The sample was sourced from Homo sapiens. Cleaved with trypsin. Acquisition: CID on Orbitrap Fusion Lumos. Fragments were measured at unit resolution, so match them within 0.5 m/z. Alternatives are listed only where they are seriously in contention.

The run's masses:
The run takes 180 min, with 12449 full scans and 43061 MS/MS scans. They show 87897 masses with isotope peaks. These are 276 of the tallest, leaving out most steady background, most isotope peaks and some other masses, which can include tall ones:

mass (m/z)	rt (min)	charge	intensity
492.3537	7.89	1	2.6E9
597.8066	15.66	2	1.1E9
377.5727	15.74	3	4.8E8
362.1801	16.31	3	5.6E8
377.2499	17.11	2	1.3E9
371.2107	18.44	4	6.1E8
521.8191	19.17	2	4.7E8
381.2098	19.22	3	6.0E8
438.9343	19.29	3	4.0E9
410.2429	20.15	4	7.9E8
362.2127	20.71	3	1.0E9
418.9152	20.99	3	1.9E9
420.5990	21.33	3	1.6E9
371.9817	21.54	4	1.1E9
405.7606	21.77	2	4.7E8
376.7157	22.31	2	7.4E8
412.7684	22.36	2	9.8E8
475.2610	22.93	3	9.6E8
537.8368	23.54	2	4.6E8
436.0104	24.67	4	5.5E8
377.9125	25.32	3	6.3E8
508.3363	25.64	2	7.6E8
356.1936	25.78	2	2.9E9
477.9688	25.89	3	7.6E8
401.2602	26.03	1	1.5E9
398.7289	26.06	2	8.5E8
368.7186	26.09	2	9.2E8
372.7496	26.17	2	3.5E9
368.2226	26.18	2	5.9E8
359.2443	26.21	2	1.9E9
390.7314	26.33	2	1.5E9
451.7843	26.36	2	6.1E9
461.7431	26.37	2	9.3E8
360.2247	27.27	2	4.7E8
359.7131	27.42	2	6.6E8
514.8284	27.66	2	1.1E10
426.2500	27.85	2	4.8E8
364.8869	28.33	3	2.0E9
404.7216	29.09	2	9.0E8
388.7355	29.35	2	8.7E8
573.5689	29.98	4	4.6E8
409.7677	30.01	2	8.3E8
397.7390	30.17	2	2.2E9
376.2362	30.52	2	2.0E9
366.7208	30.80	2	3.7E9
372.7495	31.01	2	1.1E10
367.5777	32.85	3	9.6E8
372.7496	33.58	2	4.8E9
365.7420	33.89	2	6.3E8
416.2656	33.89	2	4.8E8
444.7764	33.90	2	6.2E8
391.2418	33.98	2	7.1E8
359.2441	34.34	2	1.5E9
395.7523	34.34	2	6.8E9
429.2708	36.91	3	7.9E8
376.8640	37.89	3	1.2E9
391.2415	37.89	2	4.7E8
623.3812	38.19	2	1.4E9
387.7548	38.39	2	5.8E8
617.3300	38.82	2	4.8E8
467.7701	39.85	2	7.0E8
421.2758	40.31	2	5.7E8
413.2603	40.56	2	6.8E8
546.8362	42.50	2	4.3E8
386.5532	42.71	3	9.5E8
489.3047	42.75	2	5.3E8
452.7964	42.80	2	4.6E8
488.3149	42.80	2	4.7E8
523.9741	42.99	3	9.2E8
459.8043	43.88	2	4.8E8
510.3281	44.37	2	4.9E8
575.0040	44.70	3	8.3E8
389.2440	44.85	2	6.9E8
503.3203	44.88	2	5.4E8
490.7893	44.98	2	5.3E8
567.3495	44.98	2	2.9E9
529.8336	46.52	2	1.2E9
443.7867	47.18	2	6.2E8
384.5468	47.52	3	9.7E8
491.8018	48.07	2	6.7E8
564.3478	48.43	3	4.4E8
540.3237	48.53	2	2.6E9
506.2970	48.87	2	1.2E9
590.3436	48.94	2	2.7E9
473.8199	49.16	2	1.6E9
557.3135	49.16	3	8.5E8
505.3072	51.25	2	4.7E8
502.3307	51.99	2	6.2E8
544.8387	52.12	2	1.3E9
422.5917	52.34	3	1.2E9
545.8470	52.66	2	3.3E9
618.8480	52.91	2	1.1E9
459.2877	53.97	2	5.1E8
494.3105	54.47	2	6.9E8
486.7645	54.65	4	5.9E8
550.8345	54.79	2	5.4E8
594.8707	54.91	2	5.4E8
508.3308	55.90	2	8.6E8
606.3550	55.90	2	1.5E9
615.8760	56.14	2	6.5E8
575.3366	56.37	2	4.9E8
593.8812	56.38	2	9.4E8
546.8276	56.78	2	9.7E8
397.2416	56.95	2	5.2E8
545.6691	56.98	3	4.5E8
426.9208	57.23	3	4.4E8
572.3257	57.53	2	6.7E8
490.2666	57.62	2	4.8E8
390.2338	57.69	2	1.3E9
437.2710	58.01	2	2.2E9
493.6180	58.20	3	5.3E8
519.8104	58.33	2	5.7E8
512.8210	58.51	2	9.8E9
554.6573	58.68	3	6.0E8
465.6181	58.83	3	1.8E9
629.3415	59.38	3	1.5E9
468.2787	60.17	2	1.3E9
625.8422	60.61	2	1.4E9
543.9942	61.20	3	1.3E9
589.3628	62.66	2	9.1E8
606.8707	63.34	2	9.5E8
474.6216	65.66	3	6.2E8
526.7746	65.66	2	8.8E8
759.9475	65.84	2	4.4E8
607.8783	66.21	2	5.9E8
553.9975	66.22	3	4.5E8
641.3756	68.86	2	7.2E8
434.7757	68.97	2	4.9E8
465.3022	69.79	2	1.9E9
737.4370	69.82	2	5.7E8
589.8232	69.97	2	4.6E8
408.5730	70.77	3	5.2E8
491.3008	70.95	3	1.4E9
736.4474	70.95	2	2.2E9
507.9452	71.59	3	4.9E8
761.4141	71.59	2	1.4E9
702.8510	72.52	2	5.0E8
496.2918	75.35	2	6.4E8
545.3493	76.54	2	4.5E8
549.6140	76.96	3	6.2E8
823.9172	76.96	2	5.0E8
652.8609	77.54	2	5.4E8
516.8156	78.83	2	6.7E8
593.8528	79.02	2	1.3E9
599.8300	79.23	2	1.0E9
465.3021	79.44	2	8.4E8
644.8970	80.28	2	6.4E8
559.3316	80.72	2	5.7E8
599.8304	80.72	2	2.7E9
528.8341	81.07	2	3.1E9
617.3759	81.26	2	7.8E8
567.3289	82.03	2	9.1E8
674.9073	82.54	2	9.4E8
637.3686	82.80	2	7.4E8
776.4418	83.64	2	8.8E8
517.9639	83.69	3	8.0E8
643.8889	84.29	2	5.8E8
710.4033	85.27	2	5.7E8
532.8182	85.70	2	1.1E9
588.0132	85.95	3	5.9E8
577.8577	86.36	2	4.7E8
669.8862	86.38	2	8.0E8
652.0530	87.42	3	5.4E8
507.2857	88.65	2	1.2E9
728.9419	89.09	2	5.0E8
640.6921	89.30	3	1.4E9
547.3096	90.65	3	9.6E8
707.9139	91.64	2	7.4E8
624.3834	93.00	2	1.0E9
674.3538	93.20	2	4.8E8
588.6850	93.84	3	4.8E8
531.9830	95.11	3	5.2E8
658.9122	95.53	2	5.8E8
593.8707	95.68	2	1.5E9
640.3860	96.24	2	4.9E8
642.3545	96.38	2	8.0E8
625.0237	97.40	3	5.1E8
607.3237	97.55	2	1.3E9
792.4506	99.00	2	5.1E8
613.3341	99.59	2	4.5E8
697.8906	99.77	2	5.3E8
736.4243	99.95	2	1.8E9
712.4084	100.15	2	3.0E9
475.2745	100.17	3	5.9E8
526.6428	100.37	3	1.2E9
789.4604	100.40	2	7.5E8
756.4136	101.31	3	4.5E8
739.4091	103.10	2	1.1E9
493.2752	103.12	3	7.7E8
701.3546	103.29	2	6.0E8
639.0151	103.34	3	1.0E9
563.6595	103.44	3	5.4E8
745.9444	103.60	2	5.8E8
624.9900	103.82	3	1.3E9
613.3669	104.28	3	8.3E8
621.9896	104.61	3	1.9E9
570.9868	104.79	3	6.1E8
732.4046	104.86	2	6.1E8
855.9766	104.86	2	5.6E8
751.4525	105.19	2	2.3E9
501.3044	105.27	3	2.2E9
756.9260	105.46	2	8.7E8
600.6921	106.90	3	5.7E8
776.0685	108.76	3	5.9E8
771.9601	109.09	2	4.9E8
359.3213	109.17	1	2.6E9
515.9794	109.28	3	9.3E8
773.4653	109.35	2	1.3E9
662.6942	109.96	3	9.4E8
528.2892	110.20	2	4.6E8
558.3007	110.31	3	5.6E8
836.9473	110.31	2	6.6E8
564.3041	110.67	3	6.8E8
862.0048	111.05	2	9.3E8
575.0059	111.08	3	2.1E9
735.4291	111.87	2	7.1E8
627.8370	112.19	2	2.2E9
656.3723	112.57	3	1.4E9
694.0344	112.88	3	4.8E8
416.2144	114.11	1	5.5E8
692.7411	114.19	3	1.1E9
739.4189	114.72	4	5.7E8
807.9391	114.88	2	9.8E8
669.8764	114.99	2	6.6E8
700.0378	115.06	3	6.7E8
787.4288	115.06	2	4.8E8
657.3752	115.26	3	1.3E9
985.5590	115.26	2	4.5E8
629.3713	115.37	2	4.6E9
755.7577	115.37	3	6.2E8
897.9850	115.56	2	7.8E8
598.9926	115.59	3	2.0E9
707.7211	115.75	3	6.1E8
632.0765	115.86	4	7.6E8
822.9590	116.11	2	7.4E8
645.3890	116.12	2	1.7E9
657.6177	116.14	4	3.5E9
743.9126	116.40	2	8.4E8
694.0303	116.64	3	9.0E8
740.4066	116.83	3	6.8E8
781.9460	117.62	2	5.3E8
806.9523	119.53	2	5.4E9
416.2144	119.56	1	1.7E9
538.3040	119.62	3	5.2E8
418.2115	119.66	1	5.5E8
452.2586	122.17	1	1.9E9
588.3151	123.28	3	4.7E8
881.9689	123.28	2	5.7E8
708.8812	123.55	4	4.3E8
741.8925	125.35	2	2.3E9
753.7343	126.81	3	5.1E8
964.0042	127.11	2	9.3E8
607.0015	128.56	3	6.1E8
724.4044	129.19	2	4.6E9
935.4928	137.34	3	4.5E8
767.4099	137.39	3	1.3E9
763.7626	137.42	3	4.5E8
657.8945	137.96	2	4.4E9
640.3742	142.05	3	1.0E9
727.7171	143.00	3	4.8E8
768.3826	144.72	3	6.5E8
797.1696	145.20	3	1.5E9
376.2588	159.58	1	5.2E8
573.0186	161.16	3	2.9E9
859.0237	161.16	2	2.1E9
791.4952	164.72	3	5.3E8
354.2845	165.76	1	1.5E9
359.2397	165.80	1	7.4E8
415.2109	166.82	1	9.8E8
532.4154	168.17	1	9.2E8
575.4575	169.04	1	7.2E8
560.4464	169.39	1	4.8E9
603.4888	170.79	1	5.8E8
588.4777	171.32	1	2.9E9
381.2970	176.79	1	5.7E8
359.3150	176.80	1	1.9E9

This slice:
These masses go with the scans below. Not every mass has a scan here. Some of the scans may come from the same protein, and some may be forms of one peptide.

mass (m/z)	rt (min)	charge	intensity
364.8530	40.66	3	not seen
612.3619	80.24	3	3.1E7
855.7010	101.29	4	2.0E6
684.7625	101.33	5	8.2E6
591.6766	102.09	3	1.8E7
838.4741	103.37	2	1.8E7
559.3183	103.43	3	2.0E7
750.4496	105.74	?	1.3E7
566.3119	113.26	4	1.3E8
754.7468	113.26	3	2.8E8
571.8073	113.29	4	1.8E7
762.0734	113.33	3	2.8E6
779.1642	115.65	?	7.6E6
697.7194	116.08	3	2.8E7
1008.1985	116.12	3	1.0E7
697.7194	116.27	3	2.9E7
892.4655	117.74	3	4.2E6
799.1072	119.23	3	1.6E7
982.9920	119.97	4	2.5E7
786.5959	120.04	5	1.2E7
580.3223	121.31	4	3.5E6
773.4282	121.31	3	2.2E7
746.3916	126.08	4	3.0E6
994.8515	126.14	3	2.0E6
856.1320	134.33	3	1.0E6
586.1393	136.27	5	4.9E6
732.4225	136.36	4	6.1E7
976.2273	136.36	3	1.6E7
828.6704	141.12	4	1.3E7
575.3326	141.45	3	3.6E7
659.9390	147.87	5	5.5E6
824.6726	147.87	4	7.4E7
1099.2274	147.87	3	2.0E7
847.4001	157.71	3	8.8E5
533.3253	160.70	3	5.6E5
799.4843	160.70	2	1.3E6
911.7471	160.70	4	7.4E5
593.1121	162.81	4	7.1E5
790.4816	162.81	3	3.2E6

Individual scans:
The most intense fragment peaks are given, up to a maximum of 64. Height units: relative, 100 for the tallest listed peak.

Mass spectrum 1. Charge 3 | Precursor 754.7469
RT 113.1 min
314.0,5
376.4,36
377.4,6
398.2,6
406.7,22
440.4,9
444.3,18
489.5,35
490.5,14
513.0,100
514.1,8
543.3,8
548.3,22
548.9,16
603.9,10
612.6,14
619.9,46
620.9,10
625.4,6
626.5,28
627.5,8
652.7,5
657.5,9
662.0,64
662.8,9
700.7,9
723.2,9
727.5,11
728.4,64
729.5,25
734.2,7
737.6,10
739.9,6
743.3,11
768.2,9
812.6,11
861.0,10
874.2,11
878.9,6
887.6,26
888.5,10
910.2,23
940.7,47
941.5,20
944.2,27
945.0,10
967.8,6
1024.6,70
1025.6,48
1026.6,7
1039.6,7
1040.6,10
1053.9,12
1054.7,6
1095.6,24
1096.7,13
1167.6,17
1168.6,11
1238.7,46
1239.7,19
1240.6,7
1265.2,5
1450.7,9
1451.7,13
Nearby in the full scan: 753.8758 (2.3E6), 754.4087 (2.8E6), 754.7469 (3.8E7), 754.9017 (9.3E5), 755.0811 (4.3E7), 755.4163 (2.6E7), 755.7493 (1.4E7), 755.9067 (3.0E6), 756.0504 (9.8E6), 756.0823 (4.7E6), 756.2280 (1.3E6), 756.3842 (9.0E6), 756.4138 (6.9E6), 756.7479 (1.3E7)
Explained peaks: y1 (376.4) | y2 (489.5) | y3 (626.5) | y3^2 (314.0) | y4 (812.6) | y4^2 (406.7) | y6 (1024.6) | y6^2 (513.0) | y7 (1095.6) | y7^2 (548.3) | y8^2 (612.6) | y9^2 (662.0) | y11^2 (768.2) | y14^2 (910.2) | y15^2 (967.8) | b2 (444.3) | b3 (543.3) | b4 (657.5) | b5 (728.4) | b7 (940.7) | b8 (1039.6) | b9 (1167.6) | b10 (1238.7) | b10^2 (619.9) | b12 (1450.7) | b14^2 (887.6) | b15^2 (944.2) | y1 iso1 (377.4) | y2 iso1 (490.5) | y3 iso1 (627.5) | b5 iso1 (729.5) | b7 iso1 (941.5) | y6 iso1 (1025.6) | y7 iso1 (1096.7) | b9 iso1 (1168.6) | b10 iso1 (1239.7)
Sequence: [TMT6plex]-VDVNAPDVQAPDWHLK[TMT6plex] (0.99)
Source protein: Neuroblast differentiation-associated protein AHNAK (AHNAK, Q09666)

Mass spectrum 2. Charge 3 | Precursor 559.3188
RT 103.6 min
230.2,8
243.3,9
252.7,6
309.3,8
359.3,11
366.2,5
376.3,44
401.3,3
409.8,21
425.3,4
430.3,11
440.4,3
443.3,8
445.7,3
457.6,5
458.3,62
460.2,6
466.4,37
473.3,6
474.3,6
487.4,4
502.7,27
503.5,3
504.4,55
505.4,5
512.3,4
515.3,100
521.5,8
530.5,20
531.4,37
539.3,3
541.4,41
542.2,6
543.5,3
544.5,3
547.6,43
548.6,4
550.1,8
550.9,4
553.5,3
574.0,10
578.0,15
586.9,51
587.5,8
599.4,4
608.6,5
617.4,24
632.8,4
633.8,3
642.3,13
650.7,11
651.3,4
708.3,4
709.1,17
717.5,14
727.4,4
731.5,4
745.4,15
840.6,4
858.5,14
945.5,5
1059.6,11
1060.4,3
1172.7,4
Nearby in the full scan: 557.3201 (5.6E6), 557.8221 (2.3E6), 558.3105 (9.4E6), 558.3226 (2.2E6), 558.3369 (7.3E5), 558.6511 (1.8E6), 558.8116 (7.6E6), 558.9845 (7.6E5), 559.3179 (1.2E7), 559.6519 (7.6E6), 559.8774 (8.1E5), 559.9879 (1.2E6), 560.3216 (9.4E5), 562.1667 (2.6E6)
Explained peaks: y1 (376.3) | y2 (504.4) | y2^2 (252.7) | y4 (731.5) | y5^2 (409.8) | y6^2 (466.4) | y8^2 (574.0) | y11^2 (717.5) | b2 (243.3) | b4 (443.3) | b7 (745.4) | b8 (858.5) | b9 (945.5) | b9^2 (473.3) | b10 (1059.6) | b11 (1172.7) | b11^2 (586.9) | b12^2 (650.7) | y1-17 (359.3) | y2-17 (487.4) | b4-18 (425.3) | b5-18 (512.3) | b7-18 (727.4) | b8-18 (840.6) | b11-18^2 (578.0) | b12-18^2 or b12-17^2 (642.3) | y2 iso1 (505.4) | b10 iso1 (1060.4)
Sequence: IESLSSQLSNLQK[TMT6plex] (0.99)
Source protein: Lamin-B1 (LMNB1, P20700)

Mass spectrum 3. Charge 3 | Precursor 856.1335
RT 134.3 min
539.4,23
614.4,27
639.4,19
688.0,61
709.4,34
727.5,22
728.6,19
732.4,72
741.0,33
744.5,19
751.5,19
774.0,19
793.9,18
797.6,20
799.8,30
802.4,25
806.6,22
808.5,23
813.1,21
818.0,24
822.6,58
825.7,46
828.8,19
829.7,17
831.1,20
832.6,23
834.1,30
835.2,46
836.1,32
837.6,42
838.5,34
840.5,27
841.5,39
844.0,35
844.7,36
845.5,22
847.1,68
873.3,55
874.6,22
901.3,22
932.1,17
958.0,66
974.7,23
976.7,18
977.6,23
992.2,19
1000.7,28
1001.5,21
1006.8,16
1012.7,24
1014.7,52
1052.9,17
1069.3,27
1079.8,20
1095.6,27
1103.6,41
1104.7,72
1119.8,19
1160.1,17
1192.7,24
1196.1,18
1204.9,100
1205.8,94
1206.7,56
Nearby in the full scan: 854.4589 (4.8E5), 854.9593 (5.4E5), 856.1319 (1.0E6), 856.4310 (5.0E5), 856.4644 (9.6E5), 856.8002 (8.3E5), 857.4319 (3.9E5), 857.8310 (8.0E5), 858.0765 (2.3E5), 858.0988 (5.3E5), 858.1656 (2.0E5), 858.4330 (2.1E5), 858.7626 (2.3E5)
Explained peaks: y5 (539.4) | y7 (709.4) | y8 (822.6) | y10 (1079.8) | y11 (1192.7) | y13^2 (732.4) | y15^2 (840.5) | y18^2 (1012.7) | y19^2 (1069.3) | y20^2 (1104.7) | b4 (614.4) | b5 (727.5) | b8 (1103.6) | b10^2 (688.0) | b11^2 (744.5) | b12^2 (808.5) | b13^2 (873.3) | b15^2 (958.0) | b16^2 (1014.7) | b18^2 (1119.8)
Sequence: [TMT6plex]-EALALC[Carbamidomethyl]TDRDLQEIGIPLGPR (0.99)
Source protein: Triacylglycerol hydrolase DDHD2 (DDHD2, O94830)

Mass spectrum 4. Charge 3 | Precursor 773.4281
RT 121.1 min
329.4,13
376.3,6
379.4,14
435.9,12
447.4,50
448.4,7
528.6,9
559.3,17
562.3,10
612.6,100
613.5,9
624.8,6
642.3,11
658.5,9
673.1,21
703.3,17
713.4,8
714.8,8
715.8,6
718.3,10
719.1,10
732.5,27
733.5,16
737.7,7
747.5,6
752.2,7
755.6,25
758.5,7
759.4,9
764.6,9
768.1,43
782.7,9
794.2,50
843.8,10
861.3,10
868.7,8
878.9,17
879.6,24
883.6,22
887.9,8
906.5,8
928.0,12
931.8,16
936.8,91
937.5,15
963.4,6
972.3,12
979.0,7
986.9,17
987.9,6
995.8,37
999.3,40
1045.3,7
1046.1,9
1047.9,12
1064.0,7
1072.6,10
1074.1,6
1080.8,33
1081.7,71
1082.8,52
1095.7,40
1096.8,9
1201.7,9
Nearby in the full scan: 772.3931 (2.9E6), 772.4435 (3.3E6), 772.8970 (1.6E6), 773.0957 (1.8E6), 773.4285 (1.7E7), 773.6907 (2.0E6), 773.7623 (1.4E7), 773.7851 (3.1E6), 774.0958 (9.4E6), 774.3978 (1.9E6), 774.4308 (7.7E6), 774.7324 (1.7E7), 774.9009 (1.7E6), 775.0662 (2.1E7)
Explained peaks: y1 (376.3) | y2 (447.4) | y3 (562.3) | y5 (732.5) | y9^2 (612.6) | y13^2 (782.7) | y16^2 (931.8) | y17^2 (995.8) | b1 (329.4) | b4 (642.3) | b5 (755.6) | b9 (1095.7) | b13^2 (794.2) | b16^2 (936.8) | b17^2 (972.3) | b5-18 (737.7) | b7 or y6 (883.6) | y2 iso1 (448.4) | y5 iso1 (733.5) | b9 iso1 (1096.8)
Sequence: [TMT6plex]-VQANLGAPDINIEGLDAK[TMT6plex], carrying a sodium ion in place of a proton (+21.982 Da) at an undetermined site (0.90)
Source protein: Neuroblast differentiation-associated protein AHNAK (AHNAK, Q09666)

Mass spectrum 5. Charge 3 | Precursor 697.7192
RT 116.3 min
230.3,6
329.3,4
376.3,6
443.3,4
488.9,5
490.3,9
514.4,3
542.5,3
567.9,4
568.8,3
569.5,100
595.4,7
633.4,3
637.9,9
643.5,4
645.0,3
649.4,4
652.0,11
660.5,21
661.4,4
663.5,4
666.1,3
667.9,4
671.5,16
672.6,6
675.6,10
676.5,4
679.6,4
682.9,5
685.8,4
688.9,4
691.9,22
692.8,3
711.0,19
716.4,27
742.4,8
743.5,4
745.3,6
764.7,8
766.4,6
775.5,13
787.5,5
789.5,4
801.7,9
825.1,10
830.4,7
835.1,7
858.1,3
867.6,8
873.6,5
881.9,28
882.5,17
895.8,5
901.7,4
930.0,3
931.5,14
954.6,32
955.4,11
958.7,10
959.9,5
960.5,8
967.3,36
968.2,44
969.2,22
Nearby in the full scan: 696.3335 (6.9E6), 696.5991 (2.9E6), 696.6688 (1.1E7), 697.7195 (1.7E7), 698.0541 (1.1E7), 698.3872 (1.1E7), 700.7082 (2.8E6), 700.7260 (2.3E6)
Explained peaks: none made
Sequence: not identified

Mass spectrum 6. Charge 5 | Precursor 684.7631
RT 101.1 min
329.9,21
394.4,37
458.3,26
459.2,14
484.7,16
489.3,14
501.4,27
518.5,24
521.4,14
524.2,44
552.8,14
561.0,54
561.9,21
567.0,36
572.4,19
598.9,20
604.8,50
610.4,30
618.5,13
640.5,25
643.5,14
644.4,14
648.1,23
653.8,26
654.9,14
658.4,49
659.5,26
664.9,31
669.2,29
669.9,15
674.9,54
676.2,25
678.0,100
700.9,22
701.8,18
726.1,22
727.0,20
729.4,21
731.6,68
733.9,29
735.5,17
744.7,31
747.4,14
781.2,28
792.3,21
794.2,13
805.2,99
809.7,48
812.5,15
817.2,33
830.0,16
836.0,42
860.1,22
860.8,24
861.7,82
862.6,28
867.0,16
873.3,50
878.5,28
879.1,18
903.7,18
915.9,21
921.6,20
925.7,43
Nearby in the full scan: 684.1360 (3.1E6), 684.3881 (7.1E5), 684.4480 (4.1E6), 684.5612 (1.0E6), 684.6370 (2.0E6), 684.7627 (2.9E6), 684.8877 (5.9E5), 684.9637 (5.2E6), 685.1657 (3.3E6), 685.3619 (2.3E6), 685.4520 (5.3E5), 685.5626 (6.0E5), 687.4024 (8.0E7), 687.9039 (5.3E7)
Explained peaks: y2 (489.3) | y3 (618.5) | y4 (747.4) | y8^2 (731.6) | y9^2 (805.2) | y10^2 (861.7) | y11^2 (925.7) | y17^3 (836.0) | b2 (521.4) | b3 (658.4) | b3^2 (329.9) | b4^2 (394.4) | b5^2 (458.3) | b10^2 (735.5) | b12^3 (567.0) | b13^3 (604.8) | b11^3 or b6^2 (524.2) | b3 iso1 (659.5)
Sequence: [TMT6plex]-YQHEQMNATHTQLFLEK[TMT6plex]DEEIK[TMT6plex] (0.99)
Source protein: Thyroid receptor-interacting protein 11 (TRIP11, Q15643)

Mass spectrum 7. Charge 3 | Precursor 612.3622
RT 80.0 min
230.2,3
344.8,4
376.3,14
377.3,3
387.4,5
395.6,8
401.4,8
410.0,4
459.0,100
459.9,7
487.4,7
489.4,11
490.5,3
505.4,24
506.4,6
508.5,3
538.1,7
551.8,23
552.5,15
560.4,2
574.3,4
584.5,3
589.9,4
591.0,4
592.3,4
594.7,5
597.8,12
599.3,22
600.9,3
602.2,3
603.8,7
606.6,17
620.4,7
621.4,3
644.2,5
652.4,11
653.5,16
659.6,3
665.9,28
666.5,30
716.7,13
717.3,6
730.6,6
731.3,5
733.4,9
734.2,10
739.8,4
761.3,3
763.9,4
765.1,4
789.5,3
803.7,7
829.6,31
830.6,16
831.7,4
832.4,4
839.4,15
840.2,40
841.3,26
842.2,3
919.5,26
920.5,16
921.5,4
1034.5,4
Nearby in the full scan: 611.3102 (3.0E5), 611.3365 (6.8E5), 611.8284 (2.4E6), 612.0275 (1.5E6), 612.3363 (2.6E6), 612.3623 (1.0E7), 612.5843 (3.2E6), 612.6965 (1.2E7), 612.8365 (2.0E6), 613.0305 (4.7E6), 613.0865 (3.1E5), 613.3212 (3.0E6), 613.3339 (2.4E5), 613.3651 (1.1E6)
Explained peaks: y1 (376.3) | y2 (505.4) | y3 (620.4) | y4 (733.4) | y6 (919.5) | y7 (1034.5) | y8^2 (574.3) | b3^2 (401.4) | b4^2 (459.0) | b6^2 (551.8) | b8^2 (665.9) | b9^2 (730.6) | b7-18^2 (599.3) | p-18^3 (606.6) | y1 iso1 (377.3) | y2 iso1 (506.4) | y3 iso1 (621.4) | y6 iso1 (920.5)
Sequence: [TMT6plex]-K[TMT6plex]TLDGELDEK[TMT6plex] (0.99)
Source protein: Laminin subunit beta-1 (LAMB1, P07942)

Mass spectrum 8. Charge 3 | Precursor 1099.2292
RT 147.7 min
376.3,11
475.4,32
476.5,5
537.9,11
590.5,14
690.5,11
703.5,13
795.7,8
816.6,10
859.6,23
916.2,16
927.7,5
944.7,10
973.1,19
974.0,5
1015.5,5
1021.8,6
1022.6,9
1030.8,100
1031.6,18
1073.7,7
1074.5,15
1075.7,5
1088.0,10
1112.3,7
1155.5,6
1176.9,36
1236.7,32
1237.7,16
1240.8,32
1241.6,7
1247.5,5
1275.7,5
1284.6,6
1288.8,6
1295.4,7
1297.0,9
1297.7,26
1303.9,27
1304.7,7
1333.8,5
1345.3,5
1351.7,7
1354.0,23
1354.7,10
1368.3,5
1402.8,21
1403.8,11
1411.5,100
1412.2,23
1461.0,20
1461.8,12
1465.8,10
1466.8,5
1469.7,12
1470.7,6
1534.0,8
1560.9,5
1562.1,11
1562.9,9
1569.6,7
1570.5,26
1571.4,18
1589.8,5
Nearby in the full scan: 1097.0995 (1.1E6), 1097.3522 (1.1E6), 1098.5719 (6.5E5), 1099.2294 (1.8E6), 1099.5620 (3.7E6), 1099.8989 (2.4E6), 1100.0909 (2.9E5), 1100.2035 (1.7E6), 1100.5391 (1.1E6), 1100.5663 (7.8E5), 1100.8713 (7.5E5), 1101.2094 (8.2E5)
Explained peaks: y1 (376.3) | y2 (475.4) | y3 (590.5) | y4 (703.5) | y5 (816.6) | y6 (944.7) | y7 (1073.7) | y8 (1236.7) | y9 (1351.7) | y10 (1465.8) | y18^2 (1247.5) | y19^2 (1303.9) | y20^2 (1368.3) | y22^2 (1469.7) | b4 (690.5) | b7 (1074.5) | b11 (1589.8) | b11^2 (795.7) | b12^2 (859.6) | b13^2 (916.2) | b15^2 (1030.8) | b17^2 (1176.9) | b18^2 (1240.8) | b19^2 (1297.0) | b20^2 (1354.0) | b21^2 (1411.5) | b22^2 (1461.0) | y6-17 (927.7) | y11-18 (1560.9) | b15-18^2 (1021.8) | b14^2 or y14-18^2 (973.1) | y2 iso1 (476.5) | b7 iso1 (1075.7) | y8 iso1 (1237.7) | y10 iso1 (1466.8)
Sequence: [TMT6plex]-EMAEIRDQMQQQLNDYEQLLDVK[TMT6plex] (0.99)
Source protein: Lamin-B1 (LMNB1, P20700)

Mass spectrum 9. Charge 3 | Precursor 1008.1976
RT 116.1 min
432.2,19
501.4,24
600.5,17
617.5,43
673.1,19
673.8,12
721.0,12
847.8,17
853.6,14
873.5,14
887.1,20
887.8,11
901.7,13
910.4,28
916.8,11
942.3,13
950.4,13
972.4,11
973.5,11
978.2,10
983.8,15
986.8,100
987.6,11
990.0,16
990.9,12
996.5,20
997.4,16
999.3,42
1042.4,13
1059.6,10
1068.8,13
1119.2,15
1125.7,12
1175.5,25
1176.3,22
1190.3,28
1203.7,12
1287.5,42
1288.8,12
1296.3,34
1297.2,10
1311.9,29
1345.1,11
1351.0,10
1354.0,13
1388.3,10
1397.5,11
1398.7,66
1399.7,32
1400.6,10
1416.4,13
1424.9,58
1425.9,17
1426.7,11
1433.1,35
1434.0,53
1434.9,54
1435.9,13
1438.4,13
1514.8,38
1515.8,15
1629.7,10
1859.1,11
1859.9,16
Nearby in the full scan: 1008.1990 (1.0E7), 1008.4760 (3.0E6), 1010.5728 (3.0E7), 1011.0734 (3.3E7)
Explained peaks: y7 (887.1) | y12^2 (853.6) | y13^2 (910.4) | y17^2 (1119.2) | y20^2 (1296.3) | y21^2 (1354.0) | b2 (432.2) | b4 (673.1) | b6 (873.5) | b15^2 (1068.8) | b16^2 (1125.7) | b17^2 (1190.3) | b19^2 (1311.9) | b21^2 (1424.9) | b7-18 (942.3) | b15-18^2 (1059.6) | y18^2 or a9 (1175.5)
Sequence: [TMT6plex]-SDQLLSSNENFTNK[TMT6plex]VNENELLR (0.99)
Source protein: Thyroid receptor-interacting protein 11 (TRIP11, Q15643)

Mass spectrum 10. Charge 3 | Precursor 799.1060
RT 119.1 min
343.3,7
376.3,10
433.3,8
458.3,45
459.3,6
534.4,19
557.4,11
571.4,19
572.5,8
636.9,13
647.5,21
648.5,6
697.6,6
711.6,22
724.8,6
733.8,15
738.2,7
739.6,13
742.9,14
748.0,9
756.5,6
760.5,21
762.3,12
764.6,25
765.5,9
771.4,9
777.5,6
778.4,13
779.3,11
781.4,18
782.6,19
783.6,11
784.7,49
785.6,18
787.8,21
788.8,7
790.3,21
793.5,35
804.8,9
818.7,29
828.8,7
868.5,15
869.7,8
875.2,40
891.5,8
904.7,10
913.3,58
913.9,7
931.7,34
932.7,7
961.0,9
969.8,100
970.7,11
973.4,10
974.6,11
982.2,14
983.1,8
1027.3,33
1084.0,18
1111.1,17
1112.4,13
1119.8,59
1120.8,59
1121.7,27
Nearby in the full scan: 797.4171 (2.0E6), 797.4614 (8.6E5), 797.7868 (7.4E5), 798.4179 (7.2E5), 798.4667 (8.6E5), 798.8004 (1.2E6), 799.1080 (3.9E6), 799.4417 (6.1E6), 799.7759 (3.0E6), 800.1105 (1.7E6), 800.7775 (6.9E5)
Explained peaks: y1 (376.3) | y2 (433.3) | y3 (534.4) | y4 (647.5) | y5 (760.5) | y7 (974.6) | y12^2 (764.6) | y13^2 (828.8) | y15^2 (913.3) | y16^2 (969.8) | y17^2 (1027.3) | b1 (343.3) | b2 (458.3) | b3 (571.4) | b5 (739.6) | b6 (868.5) | b11^2 (711.6) | b13^2 (818.7) | b14^2 (875.2) | b15^2 (931.7) | b16^2 (982.2) | p-18^3 (793.5) | b2 iso1 (459.3) | b3 iso1 (572.5) | y4 iso1 (648.5) | b6 iso1 (869.7)
Sequence: [TMT6plex]-IDLPAENSNSETIIITGK[TMT6plex] plus a sodium ion in place of a proton (+21.982 Da), site not determined (0.90)
Source protein: Vigilin (HDLBP, Q00341)

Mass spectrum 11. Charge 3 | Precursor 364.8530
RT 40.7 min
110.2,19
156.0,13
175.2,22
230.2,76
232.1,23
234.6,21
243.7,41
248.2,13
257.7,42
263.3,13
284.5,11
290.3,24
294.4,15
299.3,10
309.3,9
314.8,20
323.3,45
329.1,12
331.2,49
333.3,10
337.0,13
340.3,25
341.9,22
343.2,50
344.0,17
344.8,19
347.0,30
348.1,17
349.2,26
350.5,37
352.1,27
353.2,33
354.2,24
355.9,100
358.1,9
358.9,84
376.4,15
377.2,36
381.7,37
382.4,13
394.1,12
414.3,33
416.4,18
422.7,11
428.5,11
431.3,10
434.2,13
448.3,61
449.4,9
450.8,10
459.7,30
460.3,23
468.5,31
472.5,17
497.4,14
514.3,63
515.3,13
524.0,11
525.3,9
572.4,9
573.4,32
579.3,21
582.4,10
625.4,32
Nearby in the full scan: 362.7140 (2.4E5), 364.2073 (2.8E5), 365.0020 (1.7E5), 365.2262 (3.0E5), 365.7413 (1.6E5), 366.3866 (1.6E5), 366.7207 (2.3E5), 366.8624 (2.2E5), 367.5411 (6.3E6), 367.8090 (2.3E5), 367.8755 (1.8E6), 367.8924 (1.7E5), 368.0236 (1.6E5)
Explained peaks: y1 (175.2) | y3 (377.2) | y4 (448.3) | y5 (579.3) | b2 (514.3) | b2^2 (257.7) | b3^2 (323.3) | b6^2 (459.7) | y5^2 or y2 (290.3) | H immonium (110.2) | y4 iso1 (449.4) | b2 iso1 (515.3)
Sequence: [TMT6plex]-FHMASDR (0.99)
Source protein: FERM, ARHGEF and pleckstrin domain-containing protein 2 (FARP2, O94887)

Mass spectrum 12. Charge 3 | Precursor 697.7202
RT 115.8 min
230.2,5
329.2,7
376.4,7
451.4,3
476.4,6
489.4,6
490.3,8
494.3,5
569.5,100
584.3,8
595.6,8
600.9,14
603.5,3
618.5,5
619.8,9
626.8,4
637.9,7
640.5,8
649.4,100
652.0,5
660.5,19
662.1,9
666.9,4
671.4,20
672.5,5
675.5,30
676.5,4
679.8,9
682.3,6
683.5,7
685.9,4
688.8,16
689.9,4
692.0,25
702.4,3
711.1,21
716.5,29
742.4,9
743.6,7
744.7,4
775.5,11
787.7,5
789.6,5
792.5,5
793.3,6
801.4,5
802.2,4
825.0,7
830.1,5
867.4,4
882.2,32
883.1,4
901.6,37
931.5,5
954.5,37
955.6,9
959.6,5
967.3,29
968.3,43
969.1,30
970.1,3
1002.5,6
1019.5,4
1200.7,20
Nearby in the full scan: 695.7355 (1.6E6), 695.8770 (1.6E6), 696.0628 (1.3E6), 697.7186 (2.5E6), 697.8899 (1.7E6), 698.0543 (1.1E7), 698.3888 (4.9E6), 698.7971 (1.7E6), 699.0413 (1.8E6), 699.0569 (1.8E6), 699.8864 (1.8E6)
Explained peaks: none made
Sequence: no peptide assigned

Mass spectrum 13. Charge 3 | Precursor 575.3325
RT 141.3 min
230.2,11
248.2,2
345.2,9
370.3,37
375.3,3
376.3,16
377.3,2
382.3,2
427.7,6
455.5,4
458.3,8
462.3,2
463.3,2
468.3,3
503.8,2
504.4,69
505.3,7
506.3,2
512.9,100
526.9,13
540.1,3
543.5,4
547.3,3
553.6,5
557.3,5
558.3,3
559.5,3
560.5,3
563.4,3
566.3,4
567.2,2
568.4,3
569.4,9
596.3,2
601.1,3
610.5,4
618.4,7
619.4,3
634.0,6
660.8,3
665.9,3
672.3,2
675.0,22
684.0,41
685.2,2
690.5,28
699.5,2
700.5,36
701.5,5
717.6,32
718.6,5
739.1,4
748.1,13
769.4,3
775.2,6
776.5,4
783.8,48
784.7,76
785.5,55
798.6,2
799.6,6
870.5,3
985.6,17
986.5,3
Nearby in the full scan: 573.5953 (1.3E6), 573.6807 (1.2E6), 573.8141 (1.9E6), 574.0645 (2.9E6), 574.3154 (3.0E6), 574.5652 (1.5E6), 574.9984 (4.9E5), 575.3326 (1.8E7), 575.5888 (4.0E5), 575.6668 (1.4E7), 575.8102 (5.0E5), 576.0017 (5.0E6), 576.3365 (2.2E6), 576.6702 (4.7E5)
Explained peaks: none made
Sequence: no reliable match

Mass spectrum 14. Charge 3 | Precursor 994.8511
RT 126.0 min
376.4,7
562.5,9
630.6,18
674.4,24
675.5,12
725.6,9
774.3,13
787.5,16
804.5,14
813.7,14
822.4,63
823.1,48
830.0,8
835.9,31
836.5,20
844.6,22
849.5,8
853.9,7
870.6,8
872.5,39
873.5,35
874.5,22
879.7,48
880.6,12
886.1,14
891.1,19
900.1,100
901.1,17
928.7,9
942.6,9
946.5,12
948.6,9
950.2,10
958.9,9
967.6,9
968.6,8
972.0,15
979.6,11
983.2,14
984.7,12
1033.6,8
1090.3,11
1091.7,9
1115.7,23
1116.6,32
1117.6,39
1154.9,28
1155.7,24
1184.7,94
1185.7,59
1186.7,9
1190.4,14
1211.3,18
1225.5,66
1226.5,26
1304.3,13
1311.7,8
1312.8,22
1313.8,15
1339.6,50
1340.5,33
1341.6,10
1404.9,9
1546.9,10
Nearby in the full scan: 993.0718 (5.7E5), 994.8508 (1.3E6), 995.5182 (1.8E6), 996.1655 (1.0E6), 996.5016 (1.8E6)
Explained peaks: y1 (376.4) | y2 (562.5) | y4 (804.5) | y8 (1184.7) | y9 (1312.8) | y10^2 (725.6) | y11 (1546.9) | y11^2 (774.3) | y12^2 (822.4) | y13^2 (879.7) | b4 (674.4) | b8 (1225.5) | b9 (1339.6) | b12^2 (835.9) | b13^2 (900.1) | b14^2 (948.6) | b16^2 (1033.6) | b17^2 (1090.3) | b19^2 (1211.3) | b20^2 (1304.3) | y13-18^2 (870.6) | b13-18^2 (891.1) | a9 (1311.7) | b5 or y4-17 (787.5) | b18^2 or y17^2 (1154.9) | y8 iso1 (1185.7) | b8 iso1 (1226.5) | y9 iso1 (1313.8) | b9 iso1 (1340.5)
Sequence: [TMT6plex]-TVEDIYC[Carbamidomethyl]DNPPHQPVAIELWK[TMT6plex] (0.99)
Source protein: NADH dehydrogenase (ubiquinone) complex I, assembly factor 6 (NDUFAF6, Q330K2)

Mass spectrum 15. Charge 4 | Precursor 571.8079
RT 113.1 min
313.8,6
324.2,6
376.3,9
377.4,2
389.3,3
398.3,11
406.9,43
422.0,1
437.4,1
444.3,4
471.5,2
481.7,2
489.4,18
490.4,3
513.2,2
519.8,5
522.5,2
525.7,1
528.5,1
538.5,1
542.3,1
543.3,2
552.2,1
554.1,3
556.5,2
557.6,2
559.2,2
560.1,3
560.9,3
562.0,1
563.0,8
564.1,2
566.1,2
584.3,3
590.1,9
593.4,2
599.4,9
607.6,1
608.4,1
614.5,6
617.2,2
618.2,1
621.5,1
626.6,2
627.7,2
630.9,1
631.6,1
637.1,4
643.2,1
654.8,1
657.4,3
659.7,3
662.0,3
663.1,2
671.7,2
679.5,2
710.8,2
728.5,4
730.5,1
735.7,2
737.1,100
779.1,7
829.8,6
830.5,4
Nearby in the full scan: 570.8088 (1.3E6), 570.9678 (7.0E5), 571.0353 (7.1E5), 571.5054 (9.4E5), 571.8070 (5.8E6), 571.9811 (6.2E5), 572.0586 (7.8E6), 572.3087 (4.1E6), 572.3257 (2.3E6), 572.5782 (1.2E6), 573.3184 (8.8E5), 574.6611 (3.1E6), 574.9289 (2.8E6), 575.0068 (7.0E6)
Against scan 1, this peptide measures about 21.98 Da heavier. Recurring here: that scan's b2, b3, b4, b5, y1, y2 and y4^2. Shifted by that mass, divided by the ion's charge: scan 1's y11^2 to 779.1.
Explained peaks: y1 (376.3) | y2 (489.4) | y4^2 (406.9) | y11^2 (779.1) | b2 (444.3) | b3 (543.3) | b4 (657.4) | b5 (728.5) | b12^2 (737.1) | y1 iso1 (377.4) | y2 iso1 (490.4)
Sequence: [TMT6plex]-VDVNAPDVQAPDWHLK[TMT6plex] with a sodium ion in place of a proton (+21.982 Da) (unlocalised) (0.90)
Source protein: Neuroblast differentiation-associated protein AHNAK (AHNAK, Q09666)

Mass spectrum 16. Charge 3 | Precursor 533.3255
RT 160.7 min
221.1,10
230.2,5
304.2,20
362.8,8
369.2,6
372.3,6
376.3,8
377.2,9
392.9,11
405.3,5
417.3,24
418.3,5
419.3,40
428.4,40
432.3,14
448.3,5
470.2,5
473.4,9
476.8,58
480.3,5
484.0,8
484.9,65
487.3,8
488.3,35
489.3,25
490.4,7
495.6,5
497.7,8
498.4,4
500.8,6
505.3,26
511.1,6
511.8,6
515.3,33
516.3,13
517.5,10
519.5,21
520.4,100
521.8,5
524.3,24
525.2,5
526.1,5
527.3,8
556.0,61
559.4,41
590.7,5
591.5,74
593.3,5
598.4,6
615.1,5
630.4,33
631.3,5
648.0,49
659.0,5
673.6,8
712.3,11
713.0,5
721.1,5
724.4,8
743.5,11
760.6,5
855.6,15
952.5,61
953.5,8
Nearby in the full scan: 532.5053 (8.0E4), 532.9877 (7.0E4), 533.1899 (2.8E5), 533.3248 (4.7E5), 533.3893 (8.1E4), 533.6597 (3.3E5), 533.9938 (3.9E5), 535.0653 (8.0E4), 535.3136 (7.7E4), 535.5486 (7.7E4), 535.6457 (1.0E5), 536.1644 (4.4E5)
Explained peaks: y2 (304.2) | y3 (417.3) | y4 (488.3) | y5 (559.4) | y6 (630.4) | y7 (743.5) | y9^2 (500.8) | b4 (598.4) | b5^2 (392.9) | b6 (855.6) | b6^2 (428.4) | b7^2 (484.9) | b8^2 (520.4) | b9^2 (556.0) | b10^2 (591.5) | b11^2 (648.0) | b12^2 (712.3) | y4-18 (470.2) | b6-18^2 (419.3) | p-18^3 (527.3) | y3 iso1 (418.3) | y6 iso1 (631.3)
Sequence: [TMT6plex]-AALLWALAAALER (0.99)
Source protein: Aldehyde dehydrogenase family 16 member A1 (ALDH16A1, Q8IZ83)

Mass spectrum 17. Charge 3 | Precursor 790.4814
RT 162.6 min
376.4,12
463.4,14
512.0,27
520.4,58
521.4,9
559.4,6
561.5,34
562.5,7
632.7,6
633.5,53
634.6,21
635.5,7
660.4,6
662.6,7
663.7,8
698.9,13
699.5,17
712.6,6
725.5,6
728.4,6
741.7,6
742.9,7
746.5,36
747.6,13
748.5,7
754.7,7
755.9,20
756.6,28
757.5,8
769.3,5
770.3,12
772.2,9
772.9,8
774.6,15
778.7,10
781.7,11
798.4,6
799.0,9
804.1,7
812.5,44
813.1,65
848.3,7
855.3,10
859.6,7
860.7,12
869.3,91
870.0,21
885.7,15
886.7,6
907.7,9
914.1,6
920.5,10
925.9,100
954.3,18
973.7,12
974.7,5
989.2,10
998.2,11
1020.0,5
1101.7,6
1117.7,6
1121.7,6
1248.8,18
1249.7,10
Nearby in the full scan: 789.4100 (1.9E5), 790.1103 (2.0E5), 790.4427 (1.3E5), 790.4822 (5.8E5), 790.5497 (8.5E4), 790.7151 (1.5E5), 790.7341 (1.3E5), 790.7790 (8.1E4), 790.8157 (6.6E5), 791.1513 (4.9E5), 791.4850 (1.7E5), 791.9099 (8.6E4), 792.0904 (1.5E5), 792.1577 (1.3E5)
Explained peaks: y1 (376.4) | y2 (463.4) | y3 (520.4) | y4 (633.5) | y5 (746.5) | y6 (859.6) | y7 (973.7) | y8 (1101.7) | y9 (1248.8) | b6 (885.7) | b7^2 (512.0) | b8 (1121.7) | b8^2 (561.5) | b10^2 (698.9) | b11^2 (755.9) | b12^2 (812.5) | b13^2 (869.3) | b14^2 (925.9) | b15^2 (954.3) | y3 iso1 (521.4) | y4 iso1 (634.6) | y5 iso1 (747.6) | b6 iso1 (886.7) | y7 iso1 (974.7) | y9 iso1 (1249.7)
Sequence: [TMT6plex]-ITTVIQHVFQNLILGSK[TMT6plex] (0.99)
Source protein: Centromere protein H (CENPH, Q9H3R5)

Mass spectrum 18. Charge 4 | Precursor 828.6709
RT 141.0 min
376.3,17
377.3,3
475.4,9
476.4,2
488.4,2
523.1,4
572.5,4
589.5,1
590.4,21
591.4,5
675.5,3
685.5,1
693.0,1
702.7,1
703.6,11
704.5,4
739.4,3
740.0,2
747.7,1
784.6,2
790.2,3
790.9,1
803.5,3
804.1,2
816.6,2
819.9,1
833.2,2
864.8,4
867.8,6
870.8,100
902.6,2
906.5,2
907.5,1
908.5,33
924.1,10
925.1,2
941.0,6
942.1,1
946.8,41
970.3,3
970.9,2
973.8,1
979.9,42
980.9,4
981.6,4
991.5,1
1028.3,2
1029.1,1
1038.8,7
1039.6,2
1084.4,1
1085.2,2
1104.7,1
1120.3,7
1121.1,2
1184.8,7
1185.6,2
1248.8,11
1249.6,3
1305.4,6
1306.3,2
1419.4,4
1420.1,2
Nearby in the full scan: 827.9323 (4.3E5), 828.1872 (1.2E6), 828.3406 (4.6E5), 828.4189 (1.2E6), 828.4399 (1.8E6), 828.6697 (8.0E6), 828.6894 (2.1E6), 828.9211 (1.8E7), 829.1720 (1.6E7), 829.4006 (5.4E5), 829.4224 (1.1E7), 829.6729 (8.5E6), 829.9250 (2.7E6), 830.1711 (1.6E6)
Against scan 8, the neutral mass is about 15.99 Da heavier. Shared peaks include that scan's y1, y2, y3 and y4. Moved by the same mass, divided by the ion's charge: scan 8's b11^2 to 803.5, b12^2 to 867.8, b13^2 to 924.1, b17^2 to 1184.8, b18^2 to 1248.8.
Explained peaks: y1 (376.3) | y2 (475.4) | y3 (590.4) | y4 (703.6) | y11^2 (790.2) | b9^2 (675.5) | b10^2 (739.4) | b11^2 (803.5) | b12^2 (867.8) | b13^2 (924.1) | b16^2 (1120.3) | b17^2 (1184.8) | b18^2 (1248.8) | b19^2 (1305.4) | b21^2 (1419.4) | y3-18 (572.5) | y1 iso1 (377.3) | y2 iso1 (476.4) | y3 iso1 (591.4) | y4 iso1 (704.5)
Sequence: [TMT6plex]-EM[Oxidation]AEIRDQMQQQLNDYEQLLDVK[TMT6plex] (0.70); else [TMT6plex]-EMAEIRDQM[Oxidation]QQQLNDYEQLLDVK[TMT6plex] (0.30)
Source protein: Lamin-B1 (LMNB1, P20700)

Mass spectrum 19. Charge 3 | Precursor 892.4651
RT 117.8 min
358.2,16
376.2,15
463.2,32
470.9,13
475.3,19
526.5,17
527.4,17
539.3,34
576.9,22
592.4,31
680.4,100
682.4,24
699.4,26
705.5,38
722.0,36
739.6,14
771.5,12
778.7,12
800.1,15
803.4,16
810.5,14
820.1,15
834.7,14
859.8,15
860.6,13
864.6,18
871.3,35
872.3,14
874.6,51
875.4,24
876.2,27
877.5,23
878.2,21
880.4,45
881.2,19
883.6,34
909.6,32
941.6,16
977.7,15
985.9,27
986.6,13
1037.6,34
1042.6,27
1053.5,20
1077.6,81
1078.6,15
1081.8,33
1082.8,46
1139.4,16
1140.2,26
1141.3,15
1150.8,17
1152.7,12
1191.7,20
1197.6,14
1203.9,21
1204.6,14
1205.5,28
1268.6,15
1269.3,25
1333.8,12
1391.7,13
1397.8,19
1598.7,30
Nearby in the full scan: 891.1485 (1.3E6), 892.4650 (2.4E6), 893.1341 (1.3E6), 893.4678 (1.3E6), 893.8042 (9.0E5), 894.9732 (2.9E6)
Explained peaks: y1 (376.2) | y2 (463.2) | y3 (592.4) | y4 (705.5) | y6 (909.6) | y8 (1077.6) | y8^2 (539.3) | y9 (1191.7) | y13^2 (820.1) | b1 (358.2) | b3 (526.5) | b5 (682.4) | b7 (810.5) | b10 (1037.6) | b11 (1197.6) | b12 (1268.6) | b13 (1397.8) | b13^2 (699.4) | b15 (1598.7) | b15^2 (800.1) | b19^2 (985.9) | b20^2 (1042.6) | b22^2 or y22-18^2 (1150.8) | y8 iso1 (1078.6)
Sequence: [TMT6plex]-QPAGVGAGGLC[Carbamidomethyl]AESNPAGFLESK[TMT6plex] (0.99)
Source protein: Tectonic-3 (TCTN3, Q6NUS6)

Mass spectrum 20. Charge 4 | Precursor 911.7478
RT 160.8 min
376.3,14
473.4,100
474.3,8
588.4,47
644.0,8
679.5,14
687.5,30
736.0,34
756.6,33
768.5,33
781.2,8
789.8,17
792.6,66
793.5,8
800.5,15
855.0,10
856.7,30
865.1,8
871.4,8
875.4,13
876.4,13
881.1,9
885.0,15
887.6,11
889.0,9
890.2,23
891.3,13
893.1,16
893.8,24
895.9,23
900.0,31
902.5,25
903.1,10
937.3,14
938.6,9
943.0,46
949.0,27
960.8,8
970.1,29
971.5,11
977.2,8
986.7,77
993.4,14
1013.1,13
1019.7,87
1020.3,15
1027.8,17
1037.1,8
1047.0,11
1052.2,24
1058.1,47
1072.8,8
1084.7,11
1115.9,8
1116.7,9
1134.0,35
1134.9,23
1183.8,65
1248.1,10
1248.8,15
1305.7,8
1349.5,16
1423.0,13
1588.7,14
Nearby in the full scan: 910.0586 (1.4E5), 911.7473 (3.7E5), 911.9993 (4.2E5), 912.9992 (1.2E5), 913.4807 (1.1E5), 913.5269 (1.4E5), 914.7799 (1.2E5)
Explained peaks: y1 (376.3) | y2 (473.4) | y3 (588.4) | y4 (687.5) | y5 (800.5) | b7^2 (644.0) | b8^2 (679.5) | b9^2 (736.0) | b10^2 (792.6) | b11^2 (856.7) | b13^2 (970.1) | b14^2 (1027.8) | b15^2 (1084.7) | b16^2 (1134.0) | b17^2 (1183.8) | b18^2 (1248.1) | b19^2 (1305.7) | b20^2 (1349.5) | b21^2 (1423.0) | a4 (887.6) | y2 iso1 (474.3)
Sequence: [TMT6plex]-EAQK[TMT6plex]ELEALIQNLDNVVEDSM[Oxidation]LVDPK[TMT6plex] (0.99)
Source protein: Vigilin (HDLBP, Q00341)

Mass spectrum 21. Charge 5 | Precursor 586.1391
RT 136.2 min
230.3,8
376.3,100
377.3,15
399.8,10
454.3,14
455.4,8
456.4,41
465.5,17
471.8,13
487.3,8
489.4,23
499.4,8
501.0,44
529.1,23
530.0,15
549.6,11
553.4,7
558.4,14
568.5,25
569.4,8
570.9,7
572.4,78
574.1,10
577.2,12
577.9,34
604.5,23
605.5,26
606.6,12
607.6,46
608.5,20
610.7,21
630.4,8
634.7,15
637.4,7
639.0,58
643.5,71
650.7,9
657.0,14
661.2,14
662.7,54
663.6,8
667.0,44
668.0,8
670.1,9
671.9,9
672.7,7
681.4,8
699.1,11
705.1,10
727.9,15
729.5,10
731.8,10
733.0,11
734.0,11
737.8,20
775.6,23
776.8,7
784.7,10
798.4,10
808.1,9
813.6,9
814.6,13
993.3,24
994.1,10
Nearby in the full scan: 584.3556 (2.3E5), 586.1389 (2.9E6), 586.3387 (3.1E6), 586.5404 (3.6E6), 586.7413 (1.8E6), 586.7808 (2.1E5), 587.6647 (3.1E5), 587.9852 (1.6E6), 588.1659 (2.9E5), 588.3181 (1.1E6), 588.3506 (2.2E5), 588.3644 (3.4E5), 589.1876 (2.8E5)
Explained peaks: y1 (376.3) | y2 (489.4) | y3 (604.5) | y8^2 (650.7) | y12^3 (572.4) | y14^3 (643.5) | y15^3 (667.0) | b4 (630.4) | b5 (729.5) | b8^2 (501.0) | b10^2 (607.6) | b11^2 (671.9) | b14^2 (814.6) | b15^2 (993.3) | b6-18 (798.4) | a3 (487.3) | y1 iso1 (377.3)
Sequence: [TMT6plex]-GEVDVSLANVEGDLK[TMT6plex]GPALDIK[TMT6plex] (0.99)
Source protein: Neuroblast differentiation-associated protein AHNAK (AHNAK, Q09666)

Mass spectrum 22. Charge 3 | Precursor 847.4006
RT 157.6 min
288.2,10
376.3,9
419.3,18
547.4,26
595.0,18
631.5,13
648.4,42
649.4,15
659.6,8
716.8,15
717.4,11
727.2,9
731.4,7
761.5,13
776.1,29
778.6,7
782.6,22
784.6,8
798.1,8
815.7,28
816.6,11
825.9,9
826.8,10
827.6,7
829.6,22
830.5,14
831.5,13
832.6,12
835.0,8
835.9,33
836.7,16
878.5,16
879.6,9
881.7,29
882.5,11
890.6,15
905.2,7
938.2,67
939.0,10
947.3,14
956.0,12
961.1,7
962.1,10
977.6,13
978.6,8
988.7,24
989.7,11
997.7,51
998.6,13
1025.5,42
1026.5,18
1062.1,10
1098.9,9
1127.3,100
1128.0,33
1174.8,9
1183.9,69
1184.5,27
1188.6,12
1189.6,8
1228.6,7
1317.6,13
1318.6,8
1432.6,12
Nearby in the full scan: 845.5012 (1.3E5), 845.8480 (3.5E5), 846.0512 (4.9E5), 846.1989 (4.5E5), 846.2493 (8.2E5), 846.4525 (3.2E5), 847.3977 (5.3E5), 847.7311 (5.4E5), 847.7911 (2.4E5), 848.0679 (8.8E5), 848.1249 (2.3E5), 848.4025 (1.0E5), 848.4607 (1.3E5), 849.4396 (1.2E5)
Explained peaks: y2 (288.2) | y3 (419.3) | y4 (547.4) | y5 (648.4) | y6 (761.5) | y8 (977.6) | b5 (731.4) | b6 (878.5) | b7 (1025.5) | b8 (1188.6) | b8^2 (595.0) | b9 (1317.6) | b9^2 (659.6) | b10 (1432.6) | b10^2 (716.8) | b11^2 (782.6) | b13^2 (890.6) | b14^2 (947.3) | b15^2 (997.7) | b17^2 (1127.3) | b18^2 (1183.9) | b13-18^2 (881.7) | b14-18^2 (938.2) | b15-18^2 (988.7) | b18-18^2 (1174.8) | y5 iso1 (649.4) | b6 iso1 (879.6) | y8 iso1 (978.6) | b7 iso1 (1026.5) | b8 iso1 (1189.6) | b9 iso1 (1318.6)
Sequence: [TMT6plex]-GIESDFFYEDMESLTQMLR (0.99)
Source protein: Interferon-related developmental regulator 1 (IFRD1, O00458)

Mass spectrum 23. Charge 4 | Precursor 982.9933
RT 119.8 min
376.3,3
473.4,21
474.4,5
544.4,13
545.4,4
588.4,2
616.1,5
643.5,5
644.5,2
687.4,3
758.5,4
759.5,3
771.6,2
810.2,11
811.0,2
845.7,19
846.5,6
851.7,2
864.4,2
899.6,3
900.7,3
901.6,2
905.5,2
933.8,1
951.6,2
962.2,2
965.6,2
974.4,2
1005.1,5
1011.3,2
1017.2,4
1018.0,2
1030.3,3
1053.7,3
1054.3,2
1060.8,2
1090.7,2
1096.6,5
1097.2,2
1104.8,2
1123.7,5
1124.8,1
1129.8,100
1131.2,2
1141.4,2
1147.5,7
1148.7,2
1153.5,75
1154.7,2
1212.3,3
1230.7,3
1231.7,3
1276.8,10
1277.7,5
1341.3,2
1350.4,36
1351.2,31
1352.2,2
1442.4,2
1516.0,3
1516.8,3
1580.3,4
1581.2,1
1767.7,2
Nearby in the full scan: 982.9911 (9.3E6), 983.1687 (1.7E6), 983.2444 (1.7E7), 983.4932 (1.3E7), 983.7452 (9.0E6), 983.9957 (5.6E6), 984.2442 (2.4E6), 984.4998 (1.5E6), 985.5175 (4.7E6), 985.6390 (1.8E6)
Explained peaks: y1 (376.3) | y2 (473.4) | y3 (544.4) | y4 (643.5) | y5 (771.6) | y7 (899.6) | y10 (1230.7) | y10^2 (616.1) | b11^2 (810.2) | b12^2 (845.7) | b15^2 (1017.2) | b16^2 (1060.8) | b19^2 (1212.3) | b20^2 (1276.8) | b21^2 (1350.4) | b23^2 (1442.4) | b24^2 (1516.0) | y2 iso1 (474.4) | y3 iso1 (545.4) | y4 iso1 (644.5) | y10 iso1 (1231.7)
Sequence: [TMT6plex]-DAPWTASSSEK[TMT6plex]APDMSSSEEFPSFGAQVAPK[TMT6plex] (0.99)
Source protein: Vigilin (HDLBP, Q00341)

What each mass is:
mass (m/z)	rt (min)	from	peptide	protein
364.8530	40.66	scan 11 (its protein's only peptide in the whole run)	[TMT6plex]-FHMASDR	FARP2 (rests on one peptide)
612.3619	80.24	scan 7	[TMT6plex]-K[TMT6plex]TLDGELDEK[TMT6plex]	LAMB1
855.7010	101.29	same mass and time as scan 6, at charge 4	[TMT6plex]-YQHEQMNATHTQLFLEK[TMT6plex]DEEIK[TMT6plex]	TRIP11
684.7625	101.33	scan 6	[TMT6plex]-YQHEQMNATHTQLFLEK[TMT6plex]DEEIK[TMT6plex]	TRIP11
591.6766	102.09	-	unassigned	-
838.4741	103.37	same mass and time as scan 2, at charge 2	IESLSSQLSNLQK[TMT6plex]	LMNB1
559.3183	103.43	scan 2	IESLSSQLSNLQK[TMT6plex]	LMNB1
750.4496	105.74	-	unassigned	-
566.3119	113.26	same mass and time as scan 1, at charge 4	[TMT6plex]-VDVNAPDVQAPDWHLK[TMT6plex]	AHNAK
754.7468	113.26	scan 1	[TMT6plex]-VDVNAPDVQAPDWHLK[TMT6plex]	AHNAK
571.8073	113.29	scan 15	[TMT6plex]-VDVNAPDVQAPDWHLK[TMT6plex] and a sodium ion in place of a proton (+21.982 Da), position not fixed by the fragments	AHNAK
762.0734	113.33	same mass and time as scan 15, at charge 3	[TMT6plex]-VDVNAPDVQAPDWHLK[TMT6plex] plus a sodium ion in place of a proton (+21.982 Da), site not determined	AHNAK
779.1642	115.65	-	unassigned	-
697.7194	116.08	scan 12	unassigned	-
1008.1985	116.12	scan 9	[TMT6plex]-SDQLLSSNENFTNK[TMT6plex]VNENELLR	TRIP11
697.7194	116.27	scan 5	unassigned	-
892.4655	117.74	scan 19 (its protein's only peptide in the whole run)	[TMT6plex]-QPAGVGAGGLC[Carbamidomethyl]AESNPAGFLESK[TMT6plex]	TCTN3 (rests on one peptide)
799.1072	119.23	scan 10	[TMT6plex]-IDLPAENSNSETIIITGK[TMT6plex] and a sodium ion in place of a proton (+21.982 Da), position not fixed by the fragments	HDLBP
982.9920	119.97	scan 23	[TMT6plex]-DAPWTASSSEK[TMT6plex]APDMSSSEEFPSFGAQVAPK[TMT6plex]	HDLBP
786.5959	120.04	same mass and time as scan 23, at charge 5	[TMT6plex]-DAPWTASSSEK[TMT6plex]APDMSSSEEFPSFGAQVAPK[TMT6plex]	HDLBP
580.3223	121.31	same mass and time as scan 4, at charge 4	[TMT6plex]-VQANLGAPDINIEGLDAK[TMT6plex], carrying a sodium ion in place of a proton (+21.982 Da) at an undetermined site	AHNAK
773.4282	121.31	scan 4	[TMT6plex]-VQANLGAPDINIEGLDAK[TMT6plex] and a sodium ion in place of a proton (+21.982 Da), position not fixed by the fragments	AHNAK
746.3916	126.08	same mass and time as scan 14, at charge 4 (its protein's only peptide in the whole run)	[TMT6plex]-TVEDIYC[Carbamidomethyl]DNPPHQPVAIELWK[TMT6plex]	NDUFAF6 (rests on one peptide)
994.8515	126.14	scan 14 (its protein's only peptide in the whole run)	[TMT6plex]-TVEDIYC[Carbamidomethyl]DNPPHQPVAIELWK[TMT6plex]	NDUFAF6 (rests on one peptide)
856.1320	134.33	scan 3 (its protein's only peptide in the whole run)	[TMT6plex]-EALALC[Carbamidomethyl]TDRDLQEIGIPLGPR	DDHD2 (rests on one peptide)
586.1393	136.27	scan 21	[TMT6plex]-GEVDVSLANVEGDLK[TMT6plex]GPALDIK[TMT6plex]	AHNAK
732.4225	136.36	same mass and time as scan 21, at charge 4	[TMT6plex]-GEVDVSLANVEGDLK[TMT6plex]GPALDIK[TMT6plex]	AHNAK
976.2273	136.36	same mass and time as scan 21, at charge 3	[TMT6plex]-GEVDVSLANVEGDLK[TMT6plex]GPALDIK[TMT6plex]	AHNAK
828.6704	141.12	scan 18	[TMT6plex]-EM[Oxidation]AEIRDQMQQQLNDYEQLLDVK[TMT6plex] (site uncertain)	LMNB1
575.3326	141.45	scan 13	unassigned	-
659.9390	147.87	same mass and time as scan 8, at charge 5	[TMT6plex]-EMAEIRDQMQQQLNDYEQLLDVK[TMT6plex]	LMNB1
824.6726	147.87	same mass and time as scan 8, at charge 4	[TMT6plex]-EMAEIRDQMQQQLNDYEQLLDVK[TMT6plex]	LMNB1
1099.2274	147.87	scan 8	[TMT6plex]-EMAEIRDQMQQQLNDYEQLLDVK[TMT6plex]	LMNB1
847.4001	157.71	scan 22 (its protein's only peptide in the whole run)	[TMT6plex]-GIESDFFYEDMESLTQMLR	IFRD1 (rests on one peptide)
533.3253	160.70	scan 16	[TMT6plex]-AALLWALAAALER	ALDH16A1
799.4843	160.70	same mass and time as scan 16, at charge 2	[TMT6plex]-AALLWALAAALER	ALDH16A1
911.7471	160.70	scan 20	[TMT6plex]-EAQK[TMT6plex]ELEALIQNLDNVVEDSM[Oxidation]LVDPK[TMT6plex]	HDLBP
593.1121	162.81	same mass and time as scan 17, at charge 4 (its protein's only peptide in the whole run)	[TMT6plex]-ITTVIQHVFQNLILGSK[TMT6plex]	CENPH (rests on one peptide)
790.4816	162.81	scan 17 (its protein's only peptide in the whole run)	[TMT6plex]-ITTVIQHVFQNLILGSK[TMT6plex]	CENPH (rests on one peptide)

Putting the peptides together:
- Scans 1, 4, 15 and 21: 3 peptides of Neuroblast differentiation-associated protein AHNAK (AHNAK, Q09666). These scans cover residues 2494-2509, 3235-3256 and 5164-5181 of its 5890 residues.
- Scans 2, 8 and 18: 2 peptides of Lamin-B1 (LMNB1, P20700). These scans cover residues 300-312 and 345-367 of its 586 residues.
- Scans 6 and 9: 2 peptides of Thyroid receptor-interacting protein 11 (TRIP11, Q15643). These scans cover residues 945-966 and 1420-1441 of its 1979 residues.
- Scans 10, 20 and 23: 3 peptides of Vigilin (HDLBP, Q00341). These scans cover residues 615-632, 785-810 and 1230-1260 of its 1268 residues.